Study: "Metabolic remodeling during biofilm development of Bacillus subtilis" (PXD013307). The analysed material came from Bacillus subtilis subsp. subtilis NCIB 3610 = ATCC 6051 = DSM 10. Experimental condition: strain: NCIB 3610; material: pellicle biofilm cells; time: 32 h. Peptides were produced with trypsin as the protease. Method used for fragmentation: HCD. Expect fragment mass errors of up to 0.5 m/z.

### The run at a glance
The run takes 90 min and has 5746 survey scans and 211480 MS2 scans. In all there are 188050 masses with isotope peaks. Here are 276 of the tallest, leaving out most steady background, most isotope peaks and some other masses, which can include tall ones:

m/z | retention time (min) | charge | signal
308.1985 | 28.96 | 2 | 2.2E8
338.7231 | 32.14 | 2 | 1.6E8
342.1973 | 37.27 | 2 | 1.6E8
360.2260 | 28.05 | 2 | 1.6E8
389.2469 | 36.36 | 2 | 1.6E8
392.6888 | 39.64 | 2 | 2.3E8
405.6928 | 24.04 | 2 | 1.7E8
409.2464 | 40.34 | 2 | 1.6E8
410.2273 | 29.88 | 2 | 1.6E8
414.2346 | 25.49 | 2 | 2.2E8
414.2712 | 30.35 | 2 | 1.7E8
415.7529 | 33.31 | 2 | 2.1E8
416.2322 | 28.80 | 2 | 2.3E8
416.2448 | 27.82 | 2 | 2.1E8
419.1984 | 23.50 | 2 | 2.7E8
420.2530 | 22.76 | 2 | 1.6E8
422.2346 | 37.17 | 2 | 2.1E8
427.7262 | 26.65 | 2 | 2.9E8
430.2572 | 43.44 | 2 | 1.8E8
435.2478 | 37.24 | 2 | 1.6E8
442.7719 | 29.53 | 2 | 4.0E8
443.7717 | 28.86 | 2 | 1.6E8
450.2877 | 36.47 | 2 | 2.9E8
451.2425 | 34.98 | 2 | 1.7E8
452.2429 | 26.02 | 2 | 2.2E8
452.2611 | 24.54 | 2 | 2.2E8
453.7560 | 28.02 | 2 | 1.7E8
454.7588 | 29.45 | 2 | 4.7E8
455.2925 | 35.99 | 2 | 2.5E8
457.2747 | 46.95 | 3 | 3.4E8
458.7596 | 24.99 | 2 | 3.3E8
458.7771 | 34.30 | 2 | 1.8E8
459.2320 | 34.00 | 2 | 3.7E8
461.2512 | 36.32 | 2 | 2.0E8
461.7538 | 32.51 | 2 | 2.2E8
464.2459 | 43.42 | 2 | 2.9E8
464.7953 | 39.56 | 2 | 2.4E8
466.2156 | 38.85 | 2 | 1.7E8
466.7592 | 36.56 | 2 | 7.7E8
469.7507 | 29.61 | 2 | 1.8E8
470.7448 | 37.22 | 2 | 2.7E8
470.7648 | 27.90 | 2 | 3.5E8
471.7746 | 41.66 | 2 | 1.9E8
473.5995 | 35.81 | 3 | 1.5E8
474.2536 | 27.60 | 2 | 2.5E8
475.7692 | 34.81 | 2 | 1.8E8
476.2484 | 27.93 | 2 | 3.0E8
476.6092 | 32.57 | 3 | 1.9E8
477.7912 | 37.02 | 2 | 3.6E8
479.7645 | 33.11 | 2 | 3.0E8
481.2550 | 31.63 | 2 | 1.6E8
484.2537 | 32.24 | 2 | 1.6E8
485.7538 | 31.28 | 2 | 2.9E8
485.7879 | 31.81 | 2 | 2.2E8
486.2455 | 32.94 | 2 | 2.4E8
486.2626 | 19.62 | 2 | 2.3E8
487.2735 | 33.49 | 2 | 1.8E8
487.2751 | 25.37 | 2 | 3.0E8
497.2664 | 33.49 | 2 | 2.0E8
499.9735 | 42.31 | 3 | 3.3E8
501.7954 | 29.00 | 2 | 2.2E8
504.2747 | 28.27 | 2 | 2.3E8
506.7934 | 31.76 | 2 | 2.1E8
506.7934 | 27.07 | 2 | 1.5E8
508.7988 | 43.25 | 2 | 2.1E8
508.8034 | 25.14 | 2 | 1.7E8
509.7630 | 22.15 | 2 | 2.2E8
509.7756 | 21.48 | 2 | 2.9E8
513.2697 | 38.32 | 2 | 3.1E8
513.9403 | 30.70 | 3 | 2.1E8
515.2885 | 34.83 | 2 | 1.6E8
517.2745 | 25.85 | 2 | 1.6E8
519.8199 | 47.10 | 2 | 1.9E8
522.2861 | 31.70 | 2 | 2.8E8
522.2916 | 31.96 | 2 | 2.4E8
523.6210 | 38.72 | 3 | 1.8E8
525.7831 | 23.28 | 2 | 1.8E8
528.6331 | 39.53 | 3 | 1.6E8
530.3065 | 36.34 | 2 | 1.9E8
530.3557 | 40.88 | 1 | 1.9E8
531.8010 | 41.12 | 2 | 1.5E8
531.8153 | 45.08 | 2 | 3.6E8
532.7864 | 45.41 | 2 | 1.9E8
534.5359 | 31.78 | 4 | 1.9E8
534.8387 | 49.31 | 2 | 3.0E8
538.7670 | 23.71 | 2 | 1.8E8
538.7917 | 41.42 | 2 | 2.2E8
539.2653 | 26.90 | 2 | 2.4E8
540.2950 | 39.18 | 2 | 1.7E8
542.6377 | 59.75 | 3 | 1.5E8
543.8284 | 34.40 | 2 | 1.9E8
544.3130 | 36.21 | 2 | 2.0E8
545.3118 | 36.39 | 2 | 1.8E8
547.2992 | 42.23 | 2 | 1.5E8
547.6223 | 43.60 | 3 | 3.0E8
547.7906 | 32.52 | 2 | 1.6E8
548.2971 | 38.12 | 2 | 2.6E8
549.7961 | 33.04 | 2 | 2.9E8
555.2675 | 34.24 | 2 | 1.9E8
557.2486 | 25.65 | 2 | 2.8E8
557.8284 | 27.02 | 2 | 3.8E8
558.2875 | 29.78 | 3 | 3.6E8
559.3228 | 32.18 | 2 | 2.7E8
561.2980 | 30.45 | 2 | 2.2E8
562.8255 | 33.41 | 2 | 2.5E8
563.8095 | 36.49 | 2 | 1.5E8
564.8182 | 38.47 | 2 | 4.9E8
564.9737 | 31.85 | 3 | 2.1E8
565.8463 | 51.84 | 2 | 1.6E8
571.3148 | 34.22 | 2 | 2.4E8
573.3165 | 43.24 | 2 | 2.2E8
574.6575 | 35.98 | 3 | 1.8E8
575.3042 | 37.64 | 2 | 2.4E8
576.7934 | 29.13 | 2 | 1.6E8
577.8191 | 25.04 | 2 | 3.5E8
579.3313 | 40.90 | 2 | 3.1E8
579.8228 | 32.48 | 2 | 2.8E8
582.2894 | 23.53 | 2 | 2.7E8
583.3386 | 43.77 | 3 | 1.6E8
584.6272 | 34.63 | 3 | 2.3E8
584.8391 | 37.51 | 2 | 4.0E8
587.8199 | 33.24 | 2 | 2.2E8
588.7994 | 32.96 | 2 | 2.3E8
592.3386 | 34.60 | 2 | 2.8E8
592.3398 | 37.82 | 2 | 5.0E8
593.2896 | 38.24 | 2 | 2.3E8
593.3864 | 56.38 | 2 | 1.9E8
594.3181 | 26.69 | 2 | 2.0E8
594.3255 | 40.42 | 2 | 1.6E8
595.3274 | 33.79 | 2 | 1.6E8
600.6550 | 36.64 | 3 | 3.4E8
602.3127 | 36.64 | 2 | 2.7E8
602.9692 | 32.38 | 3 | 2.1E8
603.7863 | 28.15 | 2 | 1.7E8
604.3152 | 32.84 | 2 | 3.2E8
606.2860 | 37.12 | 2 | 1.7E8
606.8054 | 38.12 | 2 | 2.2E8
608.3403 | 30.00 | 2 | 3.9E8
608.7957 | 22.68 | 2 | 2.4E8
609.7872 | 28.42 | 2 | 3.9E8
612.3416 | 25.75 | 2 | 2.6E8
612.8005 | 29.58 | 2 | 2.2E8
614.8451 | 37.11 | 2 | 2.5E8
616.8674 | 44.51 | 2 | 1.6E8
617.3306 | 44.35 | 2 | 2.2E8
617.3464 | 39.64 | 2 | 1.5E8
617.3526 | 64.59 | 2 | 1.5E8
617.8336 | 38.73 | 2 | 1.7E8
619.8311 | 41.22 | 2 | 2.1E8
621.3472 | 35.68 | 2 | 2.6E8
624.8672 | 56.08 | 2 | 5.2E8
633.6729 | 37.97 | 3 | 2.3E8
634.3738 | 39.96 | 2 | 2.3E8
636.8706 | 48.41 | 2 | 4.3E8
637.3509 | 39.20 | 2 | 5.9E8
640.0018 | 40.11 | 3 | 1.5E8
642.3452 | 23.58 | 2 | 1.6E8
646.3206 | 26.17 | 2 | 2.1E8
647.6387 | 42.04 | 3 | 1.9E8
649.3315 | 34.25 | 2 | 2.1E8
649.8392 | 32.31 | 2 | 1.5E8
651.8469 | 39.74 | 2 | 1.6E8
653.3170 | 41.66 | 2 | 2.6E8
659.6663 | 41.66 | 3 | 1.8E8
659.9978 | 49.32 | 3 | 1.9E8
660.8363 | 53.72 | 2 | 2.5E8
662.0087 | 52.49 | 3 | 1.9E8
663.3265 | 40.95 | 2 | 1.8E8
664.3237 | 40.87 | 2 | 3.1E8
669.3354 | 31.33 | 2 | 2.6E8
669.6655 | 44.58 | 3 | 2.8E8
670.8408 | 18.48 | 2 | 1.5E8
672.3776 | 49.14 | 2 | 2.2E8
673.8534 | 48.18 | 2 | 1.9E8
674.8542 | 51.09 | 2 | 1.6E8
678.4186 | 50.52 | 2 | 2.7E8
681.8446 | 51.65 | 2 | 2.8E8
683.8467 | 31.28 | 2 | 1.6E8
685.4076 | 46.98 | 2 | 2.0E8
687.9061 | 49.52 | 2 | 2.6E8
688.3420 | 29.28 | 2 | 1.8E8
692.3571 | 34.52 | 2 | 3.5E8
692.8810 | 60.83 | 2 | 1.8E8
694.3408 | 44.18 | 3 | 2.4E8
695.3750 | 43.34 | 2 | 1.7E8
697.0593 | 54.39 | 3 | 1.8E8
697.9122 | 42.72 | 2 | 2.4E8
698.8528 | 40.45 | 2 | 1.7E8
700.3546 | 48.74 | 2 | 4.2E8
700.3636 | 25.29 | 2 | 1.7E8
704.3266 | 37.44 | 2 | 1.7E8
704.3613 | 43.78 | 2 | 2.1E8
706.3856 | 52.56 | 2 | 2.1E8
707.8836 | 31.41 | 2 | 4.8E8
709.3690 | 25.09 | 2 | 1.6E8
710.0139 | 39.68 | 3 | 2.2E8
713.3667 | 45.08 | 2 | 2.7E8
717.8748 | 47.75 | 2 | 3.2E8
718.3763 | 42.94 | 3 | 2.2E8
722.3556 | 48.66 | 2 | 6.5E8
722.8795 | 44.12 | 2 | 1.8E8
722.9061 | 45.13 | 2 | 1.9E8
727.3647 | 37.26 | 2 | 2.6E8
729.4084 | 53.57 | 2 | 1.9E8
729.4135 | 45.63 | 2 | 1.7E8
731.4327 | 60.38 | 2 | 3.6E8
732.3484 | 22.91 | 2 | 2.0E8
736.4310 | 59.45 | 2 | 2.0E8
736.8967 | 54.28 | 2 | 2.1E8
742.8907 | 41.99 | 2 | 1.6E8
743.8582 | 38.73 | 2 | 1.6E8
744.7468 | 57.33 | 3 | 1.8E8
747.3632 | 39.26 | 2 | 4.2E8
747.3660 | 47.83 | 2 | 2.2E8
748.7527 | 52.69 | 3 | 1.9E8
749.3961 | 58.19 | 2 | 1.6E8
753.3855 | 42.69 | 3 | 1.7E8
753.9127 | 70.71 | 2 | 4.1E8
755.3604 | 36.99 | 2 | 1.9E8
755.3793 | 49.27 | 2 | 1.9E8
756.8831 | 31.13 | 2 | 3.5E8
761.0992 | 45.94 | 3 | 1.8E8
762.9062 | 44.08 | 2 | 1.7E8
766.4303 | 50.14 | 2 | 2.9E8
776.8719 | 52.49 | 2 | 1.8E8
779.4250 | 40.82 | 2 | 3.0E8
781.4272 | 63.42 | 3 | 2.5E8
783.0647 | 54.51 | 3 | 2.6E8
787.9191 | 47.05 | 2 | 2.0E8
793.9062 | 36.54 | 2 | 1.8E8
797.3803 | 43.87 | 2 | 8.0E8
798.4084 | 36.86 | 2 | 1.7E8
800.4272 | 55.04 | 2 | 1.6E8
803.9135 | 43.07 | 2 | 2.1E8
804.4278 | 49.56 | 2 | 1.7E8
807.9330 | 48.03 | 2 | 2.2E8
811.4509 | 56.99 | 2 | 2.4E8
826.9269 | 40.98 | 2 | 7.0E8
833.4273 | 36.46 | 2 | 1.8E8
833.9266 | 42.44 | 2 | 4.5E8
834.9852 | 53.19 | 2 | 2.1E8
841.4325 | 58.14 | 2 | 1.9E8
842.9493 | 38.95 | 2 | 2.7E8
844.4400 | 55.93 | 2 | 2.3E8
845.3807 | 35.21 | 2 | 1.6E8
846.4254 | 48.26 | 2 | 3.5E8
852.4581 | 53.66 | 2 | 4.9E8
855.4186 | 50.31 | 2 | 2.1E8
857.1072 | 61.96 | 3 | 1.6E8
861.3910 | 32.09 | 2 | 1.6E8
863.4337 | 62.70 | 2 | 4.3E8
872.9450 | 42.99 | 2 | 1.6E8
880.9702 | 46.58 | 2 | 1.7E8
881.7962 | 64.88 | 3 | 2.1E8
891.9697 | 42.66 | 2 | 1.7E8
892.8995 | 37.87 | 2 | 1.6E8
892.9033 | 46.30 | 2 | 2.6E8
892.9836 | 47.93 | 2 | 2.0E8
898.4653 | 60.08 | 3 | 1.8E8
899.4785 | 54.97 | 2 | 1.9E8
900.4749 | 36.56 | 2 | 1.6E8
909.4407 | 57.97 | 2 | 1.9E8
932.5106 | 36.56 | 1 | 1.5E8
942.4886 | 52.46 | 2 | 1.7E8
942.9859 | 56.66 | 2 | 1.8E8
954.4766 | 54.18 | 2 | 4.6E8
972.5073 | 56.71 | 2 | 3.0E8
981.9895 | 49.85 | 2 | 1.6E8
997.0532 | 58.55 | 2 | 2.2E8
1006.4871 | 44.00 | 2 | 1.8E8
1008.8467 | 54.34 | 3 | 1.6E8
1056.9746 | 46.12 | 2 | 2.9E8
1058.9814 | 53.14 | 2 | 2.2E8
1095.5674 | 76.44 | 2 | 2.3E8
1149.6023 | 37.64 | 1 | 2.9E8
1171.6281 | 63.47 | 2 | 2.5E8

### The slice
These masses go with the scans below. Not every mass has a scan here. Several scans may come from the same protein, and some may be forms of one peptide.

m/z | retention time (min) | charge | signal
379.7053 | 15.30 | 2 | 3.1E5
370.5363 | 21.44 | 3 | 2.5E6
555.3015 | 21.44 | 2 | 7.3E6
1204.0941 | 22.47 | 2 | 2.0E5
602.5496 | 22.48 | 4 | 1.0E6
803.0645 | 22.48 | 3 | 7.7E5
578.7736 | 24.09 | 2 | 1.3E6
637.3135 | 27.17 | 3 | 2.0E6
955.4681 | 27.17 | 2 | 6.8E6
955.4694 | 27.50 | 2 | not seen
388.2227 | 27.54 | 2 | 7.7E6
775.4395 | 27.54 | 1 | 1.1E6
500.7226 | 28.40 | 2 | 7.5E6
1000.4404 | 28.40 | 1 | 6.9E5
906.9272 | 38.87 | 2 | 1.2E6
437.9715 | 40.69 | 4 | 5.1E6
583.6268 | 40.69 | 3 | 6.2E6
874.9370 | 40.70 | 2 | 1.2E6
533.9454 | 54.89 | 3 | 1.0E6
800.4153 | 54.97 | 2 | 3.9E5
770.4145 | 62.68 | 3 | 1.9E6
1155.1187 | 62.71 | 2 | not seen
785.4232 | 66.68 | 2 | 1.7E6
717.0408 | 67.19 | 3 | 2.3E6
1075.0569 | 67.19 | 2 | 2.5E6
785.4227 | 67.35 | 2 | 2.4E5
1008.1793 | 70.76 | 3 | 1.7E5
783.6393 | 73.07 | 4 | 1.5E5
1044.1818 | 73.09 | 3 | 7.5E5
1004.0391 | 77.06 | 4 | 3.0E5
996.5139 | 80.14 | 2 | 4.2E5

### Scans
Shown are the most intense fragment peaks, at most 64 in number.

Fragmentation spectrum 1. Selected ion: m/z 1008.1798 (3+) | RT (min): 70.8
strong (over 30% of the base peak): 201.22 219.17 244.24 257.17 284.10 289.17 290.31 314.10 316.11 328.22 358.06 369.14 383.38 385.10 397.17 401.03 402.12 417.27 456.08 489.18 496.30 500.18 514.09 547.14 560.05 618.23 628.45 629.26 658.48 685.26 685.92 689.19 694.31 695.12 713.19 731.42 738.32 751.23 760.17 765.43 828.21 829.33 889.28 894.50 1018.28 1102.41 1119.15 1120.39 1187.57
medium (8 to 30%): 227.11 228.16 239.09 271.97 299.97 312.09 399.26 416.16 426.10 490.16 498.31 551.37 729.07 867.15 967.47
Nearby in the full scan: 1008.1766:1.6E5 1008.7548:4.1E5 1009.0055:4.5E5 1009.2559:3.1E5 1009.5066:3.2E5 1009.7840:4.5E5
Annotation: 271.97 -> y2-NH3+; 289.17 -> y2+; 316.11 -> b3+; 402.12 -> y3+; 489.18 -> y4+; 490.16 -> y4+ isotope; 500.18 -> b5+; 560.05 -> y5+; 689.19 -> y6+; 694.31 -> b13++; 751.23 -> b14++; 760.17 -> y7+; 867.15 -> b16++; 889.28 -> y8+; 1018.28 -> y9+; 1102.41 -> b10+; 1119.15 -> y10+
Best candidate: AMILAEKETDITALMTAVTEEAEASLNR with an M+1 precursor [high, 99%]

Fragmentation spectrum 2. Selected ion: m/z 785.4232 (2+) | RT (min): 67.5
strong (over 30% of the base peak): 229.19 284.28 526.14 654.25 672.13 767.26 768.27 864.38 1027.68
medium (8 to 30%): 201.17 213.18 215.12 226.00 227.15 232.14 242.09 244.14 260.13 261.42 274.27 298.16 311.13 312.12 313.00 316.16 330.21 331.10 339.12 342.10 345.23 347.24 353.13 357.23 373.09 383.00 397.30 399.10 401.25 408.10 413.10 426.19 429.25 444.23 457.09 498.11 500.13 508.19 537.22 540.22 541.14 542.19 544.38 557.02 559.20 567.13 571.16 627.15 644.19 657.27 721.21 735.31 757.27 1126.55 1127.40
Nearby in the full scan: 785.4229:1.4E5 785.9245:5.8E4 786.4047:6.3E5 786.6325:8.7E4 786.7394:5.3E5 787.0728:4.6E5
Annotation: 260.13 -> y2+; 284.28 -> b3+; 330.21 -> y3-NH3+; 347.24 -> y3+; 401.25 -> y4-NH3+; 426.19 -> b4-H2O+; 444.23 -> b4+; 735.31 -> y7+; 864.38 -> y8+; 1027.68 -> y9+; 1126.55 -> y10+; 1127.40 -> y10+ isotope
Best candidate: GLLC[Carbamidomethyl]VYEGFLASLK [high, 99%]

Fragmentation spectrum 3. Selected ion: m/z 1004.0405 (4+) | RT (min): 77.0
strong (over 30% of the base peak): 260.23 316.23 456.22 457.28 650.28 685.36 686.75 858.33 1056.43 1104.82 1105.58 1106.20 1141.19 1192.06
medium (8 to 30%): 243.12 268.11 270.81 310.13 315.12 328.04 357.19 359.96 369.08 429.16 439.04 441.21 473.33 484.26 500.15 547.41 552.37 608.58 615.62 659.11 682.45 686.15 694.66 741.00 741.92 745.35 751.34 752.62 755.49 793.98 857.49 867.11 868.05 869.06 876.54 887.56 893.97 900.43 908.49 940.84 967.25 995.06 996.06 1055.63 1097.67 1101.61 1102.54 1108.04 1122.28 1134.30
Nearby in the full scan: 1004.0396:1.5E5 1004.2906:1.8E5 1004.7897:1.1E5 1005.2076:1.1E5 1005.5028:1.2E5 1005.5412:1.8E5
Annotation: 243.12 -> y2-NH3+; 260.23 -> y2+; 316.23 -> b3+; 429.16 -> b4+; 456.22 -> y4+; 457.28 -> y4+ isotope; 500.15 -> b5+; 608.58 -> b11++; 659.11 -> b12++; 682.45 -> y6+; 694.66 -> b13++; 741.00 -> y13++; 867.11 -> b16++; 876.54 -> y16++ or y24+++; 908.49 -> y8+; 1056.43 -> y19++; 1102.54 -> b10+; 1105.58 -> y20++; 1141.19 -> y21++; 1192.06 -> y22++
Best candidate: AMILAEKETDITALMTAVTEEAEASLN[Deamidated]RTPELLPVLK [medium, 80%]

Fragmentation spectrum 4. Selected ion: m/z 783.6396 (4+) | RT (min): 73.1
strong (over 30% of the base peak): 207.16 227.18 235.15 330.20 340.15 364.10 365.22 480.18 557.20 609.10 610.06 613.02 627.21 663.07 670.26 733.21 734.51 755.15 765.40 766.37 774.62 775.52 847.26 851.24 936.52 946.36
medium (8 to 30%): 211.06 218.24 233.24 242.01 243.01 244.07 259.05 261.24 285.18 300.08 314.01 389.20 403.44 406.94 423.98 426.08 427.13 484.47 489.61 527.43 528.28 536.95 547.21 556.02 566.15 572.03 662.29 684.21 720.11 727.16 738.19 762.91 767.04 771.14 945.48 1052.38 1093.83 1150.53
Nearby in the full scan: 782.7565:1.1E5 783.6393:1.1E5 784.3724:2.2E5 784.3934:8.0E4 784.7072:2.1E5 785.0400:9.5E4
Annotation: 218.24 -> y2+; 259.05 -> b2-H2O+; 364.10 -> a3+; 423.98 -> y8++; 547.21 -> y5+; 556.02 -> b9++; 662.29 -> y6+; 733.21 -> y7+; 851.24 -> b14++; 945.48 -> y9+; 1093.83 -> b19++
Best candidate: EFDEGTFRQDLSQFGDSLLVIADESLAK with an M+1 precursor [fairly high, 90%]

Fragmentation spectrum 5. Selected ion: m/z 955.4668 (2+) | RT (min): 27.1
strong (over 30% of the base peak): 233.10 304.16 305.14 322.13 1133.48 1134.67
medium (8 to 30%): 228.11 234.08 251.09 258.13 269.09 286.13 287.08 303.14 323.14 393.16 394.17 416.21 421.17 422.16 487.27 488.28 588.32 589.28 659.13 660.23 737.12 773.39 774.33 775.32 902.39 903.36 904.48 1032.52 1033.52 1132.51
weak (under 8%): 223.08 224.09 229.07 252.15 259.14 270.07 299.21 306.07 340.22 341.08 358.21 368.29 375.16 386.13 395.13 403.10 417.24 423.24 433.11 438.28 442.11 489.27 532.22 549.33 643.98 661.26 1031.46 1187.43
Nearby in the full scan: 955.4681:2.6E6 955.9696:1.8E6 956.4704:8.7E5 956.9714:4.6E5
Annotation: 223.08 -> a2+; 233.10 -> b2-H2O+; 251.09 -> b2+; 286.13 -> y2-NH3+; 303.14 -> y2+; 304.16 -> b3-H2O+; 322.13 -> b3+; 393.16 -> a4+; 403.10 -> b4-H2O+; 416.21 -> y3+; 417.24 -> y3+ isotope; 421.17 -> b4+; 487.27 -> y4+; 532.22 -> b5-NH3+; 549.33 -> b5+; 588.32 -> y5+; 773.39 -> y7+; 902.39 -> y8+; 1031.46 -> y9+; 1132.51 -> y10+
Best candidate: YSAVQGTATEENATAIQR [high, 99%]

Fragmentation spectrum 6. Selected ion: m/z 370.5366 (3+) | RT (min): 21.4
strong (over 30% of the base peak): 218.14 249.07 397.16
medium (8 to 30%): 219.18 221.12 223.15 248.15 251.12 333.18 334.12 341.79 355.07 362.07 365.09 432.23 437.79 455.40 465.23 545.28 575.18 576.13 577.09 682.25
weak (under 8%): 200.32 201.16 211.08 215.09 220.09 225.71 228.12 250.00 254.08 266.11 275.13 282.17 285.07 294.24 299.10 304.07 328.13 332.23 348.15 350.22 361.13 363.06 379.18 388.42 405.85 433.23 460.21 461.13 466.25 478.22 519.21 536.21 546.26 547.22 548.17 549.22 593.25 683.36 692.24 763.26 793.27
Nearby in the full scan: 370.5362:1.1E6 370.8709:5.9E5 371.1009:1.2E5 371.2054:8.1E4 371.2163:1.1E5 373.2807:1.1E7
Annotation: 218.14 -> y2+; 282.17 -> b3-H2O+; 333.18 -> y3+; 341.79 -> y6++; 397.16 -> y7-H2O++ or y7-NH3++; 405.85 -> y7++; 432.23 -> y4+; 433.23 -> y4+ isotope; 437.79 -> b8-H2O++; 455.40 -> y8++; 545.28 -> y5+; 546.26 -> y5+ isotope; 547.22 -> b5-H2O+; 548.17 -> b5-H2O+ isotope; 682.25 -> y6+; 683.36 -> y6+ isotope
Best candidate: EAVQHIVDAK [high, 99%]

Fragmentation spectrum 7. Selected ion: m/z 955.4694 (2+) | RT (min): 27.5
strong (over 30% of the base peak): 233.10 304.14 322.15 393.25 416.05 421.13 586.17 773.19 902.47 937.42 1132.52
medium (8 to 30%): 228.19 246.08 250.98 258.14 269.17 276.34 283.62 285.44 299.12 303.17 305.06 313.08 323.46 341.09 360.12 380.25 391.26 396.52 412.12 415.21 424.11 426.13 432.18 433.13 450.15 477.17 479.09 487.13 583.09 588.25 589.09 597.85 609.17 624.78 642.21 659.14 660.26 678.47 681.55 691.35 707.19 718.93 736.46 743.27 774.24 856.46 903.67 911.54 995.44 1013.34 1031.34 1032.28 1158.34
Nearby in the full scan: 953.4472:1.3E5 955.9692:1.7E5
Same precursor as scan 5 and at about the same time. Shared peaks include that scan's b4+, y2+, y3+, y4+, y7+, y8+, y9+ and y10+.
Annotation: 233.10 -> b2-H2O+; 250.98 -> b2+; 303.17 -> y2+; 304.14 -> b3-H2O+; 322.15 -> b3+; 416.05 -> y3+; 421.13 -> b4+; 487.13 -> y4+; 588.25 -> y5+ or b6-H2O+; 642.21 -> y6-NH3+; 659.14 -> y6+; 707.19 -> b7+; 773.19 -> y7+; 774.24 -> y7+ isotope; 902.47 -> y8+; 903.67 -> y8+ isotope; 1031.34 -> y9+; 1132.52 -> y10+
Best candidate: YSAVQGTATEENATAIQR [high, 99%]

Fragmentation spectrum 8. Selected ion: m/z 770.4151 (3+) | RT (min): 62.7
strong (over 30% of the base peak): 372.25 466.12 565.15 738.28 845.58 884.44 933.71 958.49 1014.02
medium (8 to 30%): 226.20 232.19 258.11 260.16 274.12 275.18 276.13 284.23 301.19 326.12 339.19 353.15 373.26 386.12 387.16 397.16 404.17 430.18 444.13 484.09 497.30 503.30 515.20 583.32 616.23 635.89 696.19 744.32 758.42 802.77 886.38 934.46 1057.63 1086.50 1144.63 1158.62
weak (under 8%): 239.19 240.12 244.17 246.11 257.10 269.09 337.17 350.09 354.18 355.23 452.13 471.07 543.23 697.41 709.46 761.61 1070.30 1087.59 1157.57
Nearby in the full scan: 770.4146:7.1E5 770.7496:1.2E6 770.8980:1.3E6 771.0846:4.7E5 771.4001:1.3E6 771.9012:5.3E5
Compared with scan 2, the neutral mass is about 739.39 Da heavier. The peaks in common include scan 2's b3+ and b4+. Moved by the same mass: scan 2's y3+ to 1086.50 (y10+ here).
Annotation: 257.10 -> y2-H2O+; 258.11 -> y2-NH3+; 284.23 -> b3+; 355.23 -> y3-NH3+; 372.25 -> y3+; 373.26 -> y3+ isotope; 444.13 -> b4+; 543.23 -> b5+; 635.89 -> y12++; 709.46 -> y13++; 738.28 -> y14++; 758.42 -> y7+; 802.77 -> y15++; 884.44 -> y16++; 886.38 -> y8+; 933.71 -> y17++; 1014.02 -> y18++; 1070.30 -> y19++; 1086.50 -> y10+; 1087.59 -> y10+ isotope; 1157.57 -> y11+
Best candidate: GLLC[Carbamidomethyl]VYEGFLASLKGETVPQK [high, 99%]

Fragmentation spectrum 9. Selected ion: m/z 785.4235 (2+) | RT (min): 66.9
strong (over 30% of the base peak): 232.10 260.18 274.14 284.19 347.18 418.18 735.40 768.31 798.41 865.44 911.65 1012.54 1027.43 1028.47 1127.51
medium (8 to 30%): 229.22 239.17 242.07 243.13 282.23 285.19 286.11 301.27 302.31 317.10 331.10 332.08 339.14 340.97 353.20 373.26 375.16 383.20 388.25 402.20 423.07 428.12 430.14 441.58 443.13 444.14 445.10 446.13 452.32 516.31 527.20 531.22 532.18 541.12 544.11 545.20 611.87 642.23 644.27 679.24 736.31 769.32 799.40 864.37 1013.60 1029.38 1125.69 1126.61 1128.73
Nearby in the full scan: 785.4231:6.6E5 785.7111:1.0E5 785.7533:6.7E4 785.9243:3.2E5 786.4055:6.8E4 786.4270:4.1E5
The same precursor as scan 2. Shared peaks include scan 2's b3+, b4+, y2+, y3+, y7+, y8+, y9+ and y10+.
Annotation: 242.07 -> y2-H2O+; 260.18 -> y2+; 284.19 -> b3+; 347.18 -> y3+; 418.18 -> y4+; 444.14 -> b4+; 531.22 -> y5+; 735.40 -> y7+; 864.37 -> y8+; 1027.43 -> y9+; 1126.61 -> y10+
Best candidate: GLLC[Carbamidomethyl]VYEGFLASLK [high, 99%]

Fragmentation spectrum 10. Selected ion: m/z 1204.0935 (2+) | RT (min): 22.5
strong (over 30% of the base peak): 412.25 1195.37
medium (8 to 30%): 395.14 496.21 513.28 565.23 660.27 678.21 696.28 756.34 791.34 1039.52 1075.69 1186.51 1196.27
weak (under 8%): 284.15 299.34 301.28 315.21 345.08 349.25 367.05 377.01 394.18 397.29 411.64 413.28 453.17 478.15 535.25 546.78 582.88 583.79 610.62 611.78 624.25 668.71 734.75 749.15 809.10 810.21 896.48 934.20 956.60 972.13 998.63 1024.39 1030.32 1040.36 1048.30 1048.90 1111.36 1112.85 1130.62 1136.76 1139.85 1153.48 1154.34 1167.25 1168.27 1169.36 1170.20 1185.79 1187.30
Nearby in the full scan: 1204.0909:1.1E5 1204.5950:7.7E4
Annotation: 315.21 -> y3+; 394.18 -> y4-H2O+; 395.14 -> b3+; 412.25 -> y4+; 413.28 -> y4+ isotope; 478.15 -> b4-H2O+; 496.21 -> b4+; 513.28 -> y5+; 565.23 -> b5-H2O+; 624.25 -> y6-H2O+; 678.21 -> b6-H2O+; 696.28 -> b6+; 756.34 -> y7+; 791.34 -> b7-H2O+; 896.48 -> b8+; 1024.39 -> b9+; 1039.52 -> y10+; 1040.36 -> y10+ isotope; 1075.69 -> y20++; 1153.48 -> b10+; 1154.34 -> b10+ isotope; 1195.37 -> p-H2O++
Best candidate: EQHTSIISQESKPADNETPPAK [high, 99%]

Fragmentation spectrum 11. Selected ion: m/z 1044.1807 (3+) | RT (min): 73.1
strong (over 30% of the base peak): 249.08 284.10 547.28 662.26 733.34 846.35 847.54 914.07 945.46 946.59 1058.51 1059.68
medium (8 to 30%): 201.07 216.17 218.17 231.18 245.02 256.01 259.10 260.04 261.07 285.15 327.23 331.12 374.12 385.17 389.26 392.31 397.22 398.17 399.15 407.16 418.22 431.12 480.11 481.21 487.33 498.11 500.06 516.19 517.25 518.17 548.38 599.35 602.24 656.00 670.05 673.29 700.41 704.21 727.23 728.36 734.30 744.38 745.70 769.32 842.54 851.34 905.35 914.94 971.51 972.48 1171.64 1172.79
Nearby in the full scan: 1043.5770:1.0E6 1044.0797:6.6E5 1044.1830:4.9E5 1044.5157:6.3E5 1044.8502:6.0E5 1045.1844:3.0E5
Annotation: 201.07 -> y2-NH3+; 218.17 -> y2+; 249.08 -> a2+; 259.10 -> b2-H2O+; 331.12 -> y3+; 374.12 -> b3-H2O+; 418.22 -> y4+; 547.28 -> y5+; 548.38 -> y5+ isotope; 662.26 -> y6+; 670.05 -> b11++; 733.34 -> y7+; 734.30 -> y7+ isotope; 846.35 -> y8+; 847.54 -> y8+ isotope; 851.34 -> b14++; 914.07 -> y25+++; 945.46 -> y9+; 946.59 -> y9+ isotope; 971.51 -> b17-H2O++; 1058.51 -> y10+; 1059.68 -> y10+ isotope; 1171.64 -> y11+
Best candidate: EFDEGTFRQDLSQFGDSLLVIADESLAK [fairly high, 90%]

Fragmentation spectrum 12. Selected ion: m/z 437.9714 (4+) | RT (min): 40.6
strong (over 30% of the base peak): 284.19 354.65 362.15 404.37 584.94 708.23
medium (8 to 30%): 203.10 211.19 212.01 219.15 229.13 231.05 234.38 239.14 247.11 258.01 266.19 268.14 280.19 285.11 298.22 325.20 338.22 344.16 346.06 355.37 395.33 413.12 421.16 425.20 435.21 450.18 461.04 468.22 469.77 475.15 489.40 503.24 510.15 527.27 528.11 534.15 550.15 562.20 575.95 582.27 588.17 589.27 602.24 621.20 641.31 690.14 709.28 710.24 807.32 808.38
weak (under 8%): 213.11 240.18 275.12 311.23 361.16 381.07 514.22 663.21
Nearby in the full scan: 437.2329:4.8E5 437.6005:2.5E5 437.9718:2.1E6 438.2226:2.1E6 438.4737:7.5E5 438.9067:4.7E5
Annotation: 284.19 -> b3+ or y2+; 311.23 -> y5++; 354.65 -> y6++; 381.07 -> b4+; 404.37 -> y7++; 421.16 -> y3+; 450.18 -> b5-H2O+; 468.22 -> b5+; 469.77 -> y8++; 527.27 -> y9++; 550.15 -> y4+; 584.94 -> y10++; 621.20 -> y5+; 641.31 -> y11++; 708.23 -> y6+; 709.28 -> y6+ isotope; 807.32 -> y7+; 808.38 -> y7+ isotope
Best candidate: AVLPSLDDMVSAEHHK [high, 99%]

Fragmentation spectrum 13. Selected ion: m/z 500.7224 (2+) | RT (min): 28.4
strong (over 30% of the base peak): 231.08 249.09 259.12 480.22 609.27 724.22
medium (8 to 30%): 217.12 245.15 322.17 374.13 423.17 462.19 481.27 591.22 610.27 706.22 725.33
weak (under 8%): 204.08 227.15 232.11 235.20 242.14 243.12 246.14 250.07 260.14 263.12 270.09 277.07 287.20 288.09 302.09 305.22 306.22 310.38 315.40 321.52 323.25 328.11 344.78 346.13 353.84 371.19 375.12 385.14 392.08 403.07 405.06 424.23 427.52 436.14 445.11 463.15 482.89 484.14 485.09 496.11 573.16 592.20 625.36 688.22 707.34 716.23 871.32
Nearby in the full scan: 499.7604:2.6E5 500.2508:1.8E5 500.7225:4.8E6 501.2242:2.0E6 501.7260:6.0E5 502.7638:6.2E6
Annotation: 249.09 -> a2+; 259.12 -> b2-H2O+; 277.07 -> b2+; 322.17 -> y2+; 374.13 -> b3-H2O+; 392.08 -> b3+; 423.17 -> y3+; 424.23 -> y3+ isotope; 436.14 -> y7++; 462.19 -> y4-H2O+; 480.22 -> y4+; 481.27 -> y4+ isotope; 591.22 -> y5-H2O+; 609.27 -> y5+; 610.27 -> y5+ isotope; 706.22 -> y6-H2O+; 724.22 -> y6+; 725.33 -> y6+ isotope; 871.32 -> y7+
Best candidate: EFDEGTFR [fairly high, 95%]

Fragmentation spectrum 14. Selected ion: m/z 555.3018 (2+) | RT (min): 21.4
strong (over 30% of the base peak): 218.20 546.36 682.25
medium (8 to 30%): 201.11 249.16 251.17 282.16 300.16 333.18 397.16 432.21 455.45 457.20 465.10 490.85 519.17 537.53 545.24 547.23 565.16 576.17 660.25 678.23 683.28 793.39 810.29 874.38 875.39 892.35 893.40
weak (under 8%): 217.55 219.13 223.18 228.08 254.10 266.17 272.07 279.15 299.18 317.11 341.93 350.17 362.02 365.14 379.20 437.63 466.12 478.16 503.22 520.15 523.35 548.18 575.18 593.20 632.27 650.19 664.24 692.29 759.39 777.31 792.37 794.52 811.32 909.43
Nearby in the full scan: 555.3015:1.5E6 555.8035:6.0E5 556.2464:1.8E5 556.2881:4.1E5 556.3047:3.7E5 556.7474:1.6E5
Same neutral mass as scan 6, in a different charge state and at about the same time. Recurring here: that scan's y2+, y3+, y4+, y5+, y6+ and y8++.
Annotation: 201.11 -> b2+ or y2-NH3+; 218.20 -> y2+; 272.07 -> a3+; 282.16 -> b3-H2O+; 300.16 -> b3+; 333.18 -> y3+; 432.21 -> y4+; 455.45 -> y8++; 490.85 -> y9++; 545.24 -> y5+; 546.36 -> p-H2O++; 565.16 -> b5+; 660.25 -> b6-H2O+; 664.24 -> y6-H2O+; 678.23 -> b6+; 682.25 -> y6+; 683.28 -> y6+ isotope; 759.39 -> b7-H2O+; 777.31 -> b7+; 792.37 -> y7-H2O+; 793.39 -> y7-NH3+; 794.52 -> y7-NH3+ isotope; 810.29 -> y7+; 811.32 -> y7+ isotope; 874.38 -> b8-H2O+; 892.35 -> b8+; 893.40 -> b8+ isotope; 909.43 -> y8+
Best candidate: EAVQHIVDAK [high, 99%]

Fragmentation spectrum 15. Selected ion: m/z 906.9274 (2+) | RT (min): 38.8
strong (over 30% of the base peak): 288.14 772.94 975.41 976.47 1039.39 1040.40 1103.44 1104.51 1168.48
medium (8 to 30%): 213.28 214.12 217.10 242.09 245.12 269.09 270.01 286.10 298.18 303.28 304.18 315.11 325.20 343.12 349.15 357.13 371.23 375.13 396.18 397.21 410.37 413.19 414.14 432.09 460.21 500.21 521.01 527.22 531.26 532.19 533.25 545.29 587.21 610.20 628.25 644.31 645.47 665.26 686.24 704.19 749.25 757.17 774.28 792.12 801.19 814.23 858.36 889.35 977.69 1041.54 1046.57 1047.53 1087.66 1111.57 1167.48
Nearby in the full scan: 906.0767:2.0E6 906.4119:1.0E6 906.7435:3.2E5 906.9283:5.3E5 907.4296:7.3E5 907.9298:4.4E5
Annotation: 214.12 -> b3-H2O+; 245.12 -> y2-NH3+; 343.12 -> b4-H2O+; 349.15 -> y3+; 414.14 -> b5-H2O+; 432.09 -> b5+; 527.22 -> b6-H2O+; 545.29 -> b6+; 628.25 -> b7-H2O+; 774.28 -> b9+; 1039.39 -> y9+; 1167.48 -> y11+
Best candidate: GSSEALTGAPEGFM[Oxidation]ISSR [fairly high, 90%]

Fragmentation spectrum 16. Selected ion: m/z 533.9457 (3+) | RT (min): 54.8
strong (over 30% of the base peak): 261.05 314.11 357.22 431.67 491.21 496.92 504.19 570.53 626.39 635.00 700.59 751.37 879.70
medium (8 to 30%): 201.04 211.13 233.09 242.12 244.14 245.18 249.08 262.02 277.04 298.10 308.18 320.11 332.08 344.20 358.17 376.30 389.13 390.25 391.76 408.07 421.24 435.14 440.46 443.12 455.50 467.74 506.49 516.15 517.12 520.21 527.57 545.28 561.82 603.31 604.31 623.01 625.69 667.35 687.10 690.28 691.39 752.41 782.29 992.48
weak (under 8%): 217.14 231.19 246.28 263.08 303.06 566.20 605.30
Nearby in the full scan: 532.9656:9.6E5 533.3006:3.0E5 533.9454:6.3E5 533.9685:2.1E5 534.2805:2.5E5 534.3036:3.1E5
Annotation: 201.04 -> b2+; 231.19 -> b4++; 303.06 -> y2+; 332.08 -> b3+; 376.30 -> y6++; 390.25 -> y3+; 440.46 -> y7++; 443.12 -> b4-H2O+; 491.21 -> y4+; 496.92 -> y8++; 570.53 -> y9++; 604.31 -> y5+; 605.30 -> y5+ isotope; 635.00 -> y10++; 700.59 -> y11++; 751.37 -> y6+; 752.41 -> y6+ isotope; 992.48 -> y8+
Best candidate: EAMEFLQFLTSKR [high, 99%]

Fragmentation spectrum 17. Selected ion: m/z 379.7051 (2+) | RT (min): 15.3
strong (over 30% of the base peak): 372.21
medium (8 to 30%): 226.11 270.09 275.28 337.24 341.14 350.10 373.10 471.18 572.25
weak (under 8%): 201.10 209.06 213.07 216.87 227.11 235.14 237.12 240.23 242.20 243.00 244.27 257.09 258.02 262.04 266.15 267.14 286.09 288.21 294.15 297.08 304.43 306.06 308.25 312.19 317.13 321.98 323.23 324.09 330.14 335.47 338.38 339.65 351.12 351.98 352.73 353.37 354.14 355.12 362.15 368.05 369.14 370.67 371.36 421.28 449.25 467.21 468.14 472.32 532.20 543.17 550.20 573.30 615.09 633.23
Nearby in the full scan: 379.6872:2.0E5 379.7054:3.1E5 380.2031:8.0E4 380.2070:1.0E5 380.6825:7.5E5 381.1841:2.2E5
Annotation: 270.09 -> b3-H2O+; 275.28 -> y2+; 369.14 -> b4-H2O+; 372.21 -> y3+; 373.10 -> y3+ isotope; 471.18 -> y4+; 472.32 -> y4+ isotope; 572.25 -> y5+; 573.30 -> y5+ isotope
Best candidate: GETVPQK [high, 99%]

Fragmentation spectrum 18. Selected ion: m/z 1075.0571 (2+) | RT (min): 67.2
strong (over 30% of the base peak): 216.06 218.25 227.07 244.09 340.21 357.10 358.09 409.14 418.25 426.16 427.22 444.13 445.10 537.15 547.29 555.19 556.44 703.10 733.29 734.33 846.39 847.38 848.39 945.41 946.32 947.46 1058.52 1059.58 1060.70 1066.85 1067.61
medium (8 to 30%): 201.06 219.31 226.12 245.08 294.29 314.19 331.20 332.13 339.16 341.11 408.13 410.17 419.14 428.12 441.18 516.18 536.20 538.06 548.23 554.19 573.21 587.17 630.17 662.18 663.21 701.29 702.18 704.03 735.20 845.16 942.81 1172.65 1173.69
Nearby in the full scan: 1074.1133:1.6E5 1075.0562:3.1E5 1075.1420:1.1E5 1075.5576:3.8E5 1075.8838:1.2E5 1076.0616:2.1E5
Compared with scan 11, the neutral mass is about 981.42 Da lighter. Recurring here: scan 11's y3+, y4+, y5+, y6+, y7+, y8+, y9+ and y10+.
Annotation: 201.06 -> y2-NH3+; 216.06 -> a2+; 226.12 -> b2-H2O+; 244.09 -> b2+; 314.19 -> y3-NH3+; 331.20 -> y3+; 339.16 -> b3-H2O+; 357.10 -> b3+; 418.25 -> y4+; 426.16 -> b4-H2O+; 444.13 -> b4+; 547.29 -> y5+; 554.19 -> b5-H2O+; 555.19 -> b5-NH3+; 662.18 -> y6+; 701.29 -> b6-H2O+; 702.18 -> b6-NH3+; 733.29 -> y7+; 846.39 -> y8+; 945.41 -> y9+; 946.32 -> y9+ isotope; 1058.52 -> y10+
Best candidate: QDLSQFGDSLLVIADESLAK [high, 99%]

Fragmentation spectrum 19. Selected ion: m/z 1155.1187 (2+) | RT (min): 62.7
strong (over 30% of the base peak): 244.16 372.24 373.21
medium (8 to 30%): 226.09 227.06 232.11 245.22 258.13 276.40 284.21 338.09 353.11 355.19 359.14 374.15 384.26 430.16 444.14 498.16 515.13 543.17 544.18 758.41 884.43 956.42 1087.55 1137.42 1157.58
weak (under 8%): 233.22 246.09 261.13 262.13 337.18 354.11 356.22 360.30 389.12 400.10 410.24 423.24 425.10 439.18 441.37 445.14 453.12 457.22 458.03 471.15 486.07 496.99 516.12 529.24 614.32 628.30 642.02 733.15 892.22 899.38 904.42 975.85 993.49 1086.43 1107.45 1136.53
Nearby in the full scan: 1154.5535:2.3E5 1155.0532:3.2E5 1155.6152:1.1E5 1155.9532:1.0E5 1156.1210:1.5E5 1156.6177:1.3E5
The same neutral mass as scan 8, at another charge and at about the same time. Shared peaks include scan 8's b3+, b4+, b5+, y3+, y7+, y11+ and y16++.
Annotation: 258.13 -> y2-NH3+; 284.21 -> b3+; 355.19 -> y3-NH3+; 372.24 -> y3+; 444.14 -> b4+; 471.15 -> y4+; 543.17 -> b5+; 758.41 -> y7+; 884.43 -> y16++; 1157.58 -> y11+
Best candidate: GLLC[Carbamidomethyl]VYEGFLASLKGETVPQK [fairly high, 85%]

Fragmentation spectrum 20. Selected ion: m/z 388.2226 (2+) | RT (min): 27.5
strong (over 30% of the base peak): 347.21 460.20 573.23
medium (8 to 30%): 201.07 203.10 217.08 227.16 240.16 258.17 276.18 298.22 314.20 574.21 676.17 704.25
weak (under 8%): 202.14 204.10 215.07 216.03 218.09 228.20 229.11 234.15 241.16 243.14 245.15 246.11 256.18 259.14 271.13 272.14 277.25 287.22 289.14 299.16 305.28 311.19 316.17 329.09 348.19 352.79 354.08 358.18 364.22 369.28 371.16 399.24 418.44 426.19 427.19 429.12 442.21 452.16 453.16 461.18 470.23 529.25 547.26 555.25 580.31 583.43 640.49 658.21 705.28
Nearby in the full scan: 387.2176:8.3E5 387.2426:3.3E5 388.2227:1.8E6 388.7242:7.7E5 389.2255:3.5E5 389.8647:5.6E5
Annotation: 203.10 -> b2+; 258.17 -> y2-H2O+; 276.18 -> y2+; 298.22 -> b3-H2O+; 316.17 -> b3+; 347.21 -> y3+; 442.21 -> y4-H2O+; 460.20 -> y4+; 461.18 -> y4+ isotope; 573.23 -> y5+; 574.21 -> y5+ isotope; 704.25 -> y6+; 705.28 -> y6+ isotope
Best candidate: AMILAEK [high, 99%]

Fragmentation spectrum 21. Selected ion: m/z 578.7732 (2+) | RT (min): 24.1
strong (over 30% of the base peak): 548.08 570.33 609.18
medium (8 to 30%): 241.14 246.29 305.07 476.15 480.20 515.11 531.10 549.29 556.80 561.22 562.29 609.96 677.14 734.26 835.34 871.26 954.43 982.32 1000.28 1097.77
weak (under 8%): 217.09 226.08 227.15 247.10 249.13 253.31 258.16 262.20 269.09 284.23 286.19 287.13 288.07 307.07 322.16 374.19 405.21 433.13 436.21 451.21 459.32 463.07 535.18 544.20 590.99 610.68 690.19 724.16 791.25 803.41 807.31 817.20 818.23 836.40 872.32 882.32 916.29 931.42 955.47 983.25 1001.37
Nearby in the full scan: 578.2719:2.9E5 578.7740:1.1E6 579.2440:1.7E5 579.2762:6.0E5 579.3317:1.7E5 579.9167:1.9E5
Against scan 13, this peptide measures about 156.10 Da heavier. Recurring here: that scan's y2+, y4+, y5+, y6+, y7+ and y7++. Moved by the same mass: scan 13's b2+ to 433.13 (b3+ here), b3+ to 548.08 (b4+ here).
Annotation: 258.16 -> a2+; 269.09 -> b2-NH3+; 286.19 -> b2+; 305.07 -> y2-NH3+ or y5++; 322.16 -> y2+; 433.13 -> b3+; 436.21 -> y7++; 463.07 -> y4-NH3+; 480.20 -> y4+; 531.10 -> b4-NH3+; 548.08 -> b4+; 609.18 -> y5+; 677.14 -> b5+; 724.16 -> y6+; 734.26 -> b6+; 817.20 -> b7-H2O+; 835.34 -> b7+; 836.40 -> b7+ isotope; 871.26 -> y7+; 872.32 -> y7+ isotope; 982.32 -> b8+; 1000.28 -> y8+; 1001.37 -> y8+ isotope
Best candidate: REFDEGTFR [high, 99%]

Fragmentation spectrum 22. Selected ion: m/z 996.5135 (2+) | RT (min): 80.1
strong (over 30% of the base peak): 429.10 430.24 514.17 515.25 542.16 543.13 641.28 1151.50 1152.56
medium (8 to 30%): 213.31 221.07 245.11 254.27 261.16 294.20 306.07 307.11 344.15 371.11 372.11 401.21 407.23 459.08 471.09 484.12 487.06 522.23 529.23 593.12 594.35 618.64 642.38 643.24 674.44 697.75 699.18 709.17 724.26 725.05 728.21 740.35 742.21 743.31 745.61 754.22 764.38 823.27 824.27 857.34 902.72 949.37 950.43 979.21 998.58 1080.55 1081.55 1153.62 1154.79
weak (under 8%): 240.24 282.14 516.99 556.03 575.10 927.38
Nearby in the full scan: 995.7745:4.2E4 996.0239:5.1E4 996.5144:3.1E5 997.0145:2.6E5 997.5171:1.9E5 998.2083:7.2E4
Annotation: 294.20 -> y2+; 344.15 -> a3+; 372.11 -> b3+; 401.21 -> a4+; 407.23 -> y3+; 429.10 -> b4+; 514.17 -> a5+; 522.23 -> y4+; 542.16 -> b5+; 543.13 -> b5+ isotope; 575.10 -> y5-H2O+; 593.12 -> y5+; 641.28 -> b6+; 642.38 -> b6+ isotope; 724.26 -> b7-H2O+; 742.21 -> b7+; 823.27 -> b8-H2O+; 824.27 -> b8-NH3+; 949.37 -> y9+; 950.43 -> y9+ isotope; 1080.55 -> y10+; 1151.50 -> y11+
Best candidate: [Gln->pyro-Glu]-QPYGIVTVAMGEGIADLFK [high, 99%]

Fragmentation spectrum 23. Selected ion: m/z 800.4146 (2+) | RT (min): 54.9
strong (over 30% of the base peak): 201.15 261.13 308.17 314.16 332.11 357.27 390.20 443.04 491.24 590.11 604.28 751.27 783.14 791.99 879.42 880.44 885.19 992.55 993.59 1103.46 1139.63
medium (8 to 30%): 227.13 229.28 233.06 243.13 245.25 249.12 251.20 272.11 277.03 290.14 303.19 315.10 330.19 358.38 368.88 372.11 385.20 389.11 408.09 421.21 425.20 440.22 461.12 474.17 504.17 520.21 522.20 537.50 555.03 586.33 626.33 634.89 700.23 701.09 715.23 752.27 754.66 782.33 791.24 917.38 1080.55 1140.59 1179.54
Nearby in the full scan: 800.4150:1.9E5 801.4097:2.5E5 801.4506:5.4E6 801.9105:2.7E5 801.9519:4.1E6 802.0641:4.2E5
Same neutral mass as scan 16, at another charge and at about the same time. Recurring here: that scan's y2+, y3+, y4+, y5+, y6+, y7++, y8+ and y10++.
Annotation: 201.15 -> b2+; 303.19 -> y2+; 314.16 -> b3-H2O+; 332.11 -> b3+; 390.20 -> y3+; 440.22 -> y7++; 443.04 -> b4-H2O+; 461.12 -> b4+; 491.24 -> y4+; 586.33 -> y5-H2O+; 590.11 -> b5-H2O+; 604.28 -> y5+; 634.89 -> y10++; 751.27 -> y6+; 752.27 -> y6+ isotope; 791.24 -> p-H2O++; 879.42 -> y7+; 880.44 -> y7+ isotope; 992.55 -> y8+; 993.59 -> y8+ isotope; 1139.63 -> y9+; 1140.59 -> y9+ isotope
Best candidate: EAMEFLQFLTSKR [high, 99%]

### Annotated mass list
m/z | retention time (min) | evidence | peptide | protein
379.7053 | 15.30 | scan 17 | GETVPQK | yloV
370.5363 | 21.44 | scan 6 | EAVQHIVDAK | yurO
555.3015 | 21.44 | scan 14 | EAVQHIVDAK | yurO
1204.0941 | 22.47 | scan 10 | EQHTSIISQESKPADNETPPAK | yloV
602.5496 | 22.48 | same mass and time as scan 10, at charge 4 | EQHTSIISQESKPADNETPPAK | yloV
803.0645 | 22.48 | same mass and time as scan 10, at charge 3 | EQHTSIISQESKPADNETPPAK | yloV
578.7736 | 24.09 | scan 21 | REFDEGTFR | yloV
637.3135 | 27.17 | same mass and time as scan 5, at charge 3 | YSAVQGTATEENATAIQR | yurO
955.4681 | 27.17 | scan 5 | YSAVQGTATEENATAIQR | yurO
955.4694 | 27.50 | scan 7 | YSAVQGTATEENATAIQR | yurO
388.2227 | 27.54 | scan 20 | AMILAEK | yloV
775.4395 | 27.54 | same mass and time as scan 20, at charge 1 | AMILAEK | yloV
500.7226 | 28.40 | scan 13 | EFDEGTFR | yloV
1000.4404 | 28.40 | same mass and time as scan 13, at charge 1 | EFDEGTFR | yloV
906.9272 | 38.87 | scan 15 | GSSEALTGAPEGFM[Oxidation]ISSR | yurO
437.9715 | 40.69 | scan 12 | AVLPSLDDMVSAEHHK | yloV
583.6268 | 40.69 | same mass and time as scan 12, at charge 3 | AVLPSLDDMVSAEHHK | yloV
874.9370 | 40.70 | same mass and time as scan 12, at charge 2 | AVLPSLDDMVSAEHHK | yloV
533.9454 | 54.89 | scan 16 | EAMEFLQFLTSKR | yurO
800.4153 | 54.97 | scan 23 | EAMEFLQFLTSKR | yurO
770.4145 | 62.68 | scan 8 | GLLC[Carbamidomethyl]VYEGFLASLKGETVPQK | yloV
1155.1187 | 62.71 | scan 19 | GLLC[Carbamidomethyl]VYEGFLASLKGETVPQK | yloV
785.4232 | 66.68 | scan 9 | GLLC[Carbamidomethyl]VYEGFLASLK | yloV
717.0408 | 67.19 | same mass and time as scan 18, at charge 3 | QDLSQFGDSLLVIADESLAK | yloV
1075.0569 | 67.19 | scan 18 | QDLSQFGDSLLVIADESLAK | yloV
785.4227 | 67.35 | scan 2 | GLLC[Carbamidomethyl]VYEGFLASLK | yloV
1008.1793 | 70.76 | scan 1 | AMILAEKETDITALMTAVTEEAEASLNR with an M+1 precursor | yloV
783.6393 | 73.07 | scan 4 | EFDEGTFRQDLSQFGDSLLVIADESLAK with an M+1 precursor | yloV
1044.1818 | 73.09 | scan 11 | EFDEGTFRQDLSQFGDSLLVIADESLAK | yloV
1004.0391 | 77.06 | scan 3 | AMILAEKETDITALMTAVTEEAEASLN[Deamidated]RTPELLPVLK (uncertain) | yloV, if the peptide is right
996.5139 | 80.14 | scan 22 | [Gln->pyro-Glu]-QPYGIVTVAMGEGIADLFK | yloV

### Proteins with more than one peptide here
- Scans 1, 2, 4, 8, 9, 10, 11, 12, 13, 17, 18, 19, 20, 21 and 22: 12 peptides of Protein YloV (yloV, O34751). These scans cover residues 144-171, 191-227, 255-283 and 314-354 of its 553 residues. Scan 3 may belong here too.
- Scans 5, 6, 7, 14, 15, 16 and 23: 4 peptides of Uncharacterized ABC transporter extracellular-binding protein YurO (yurO, O32156). These scans cover residues 297-314, 320-332 and 344-371 of its 422 residues.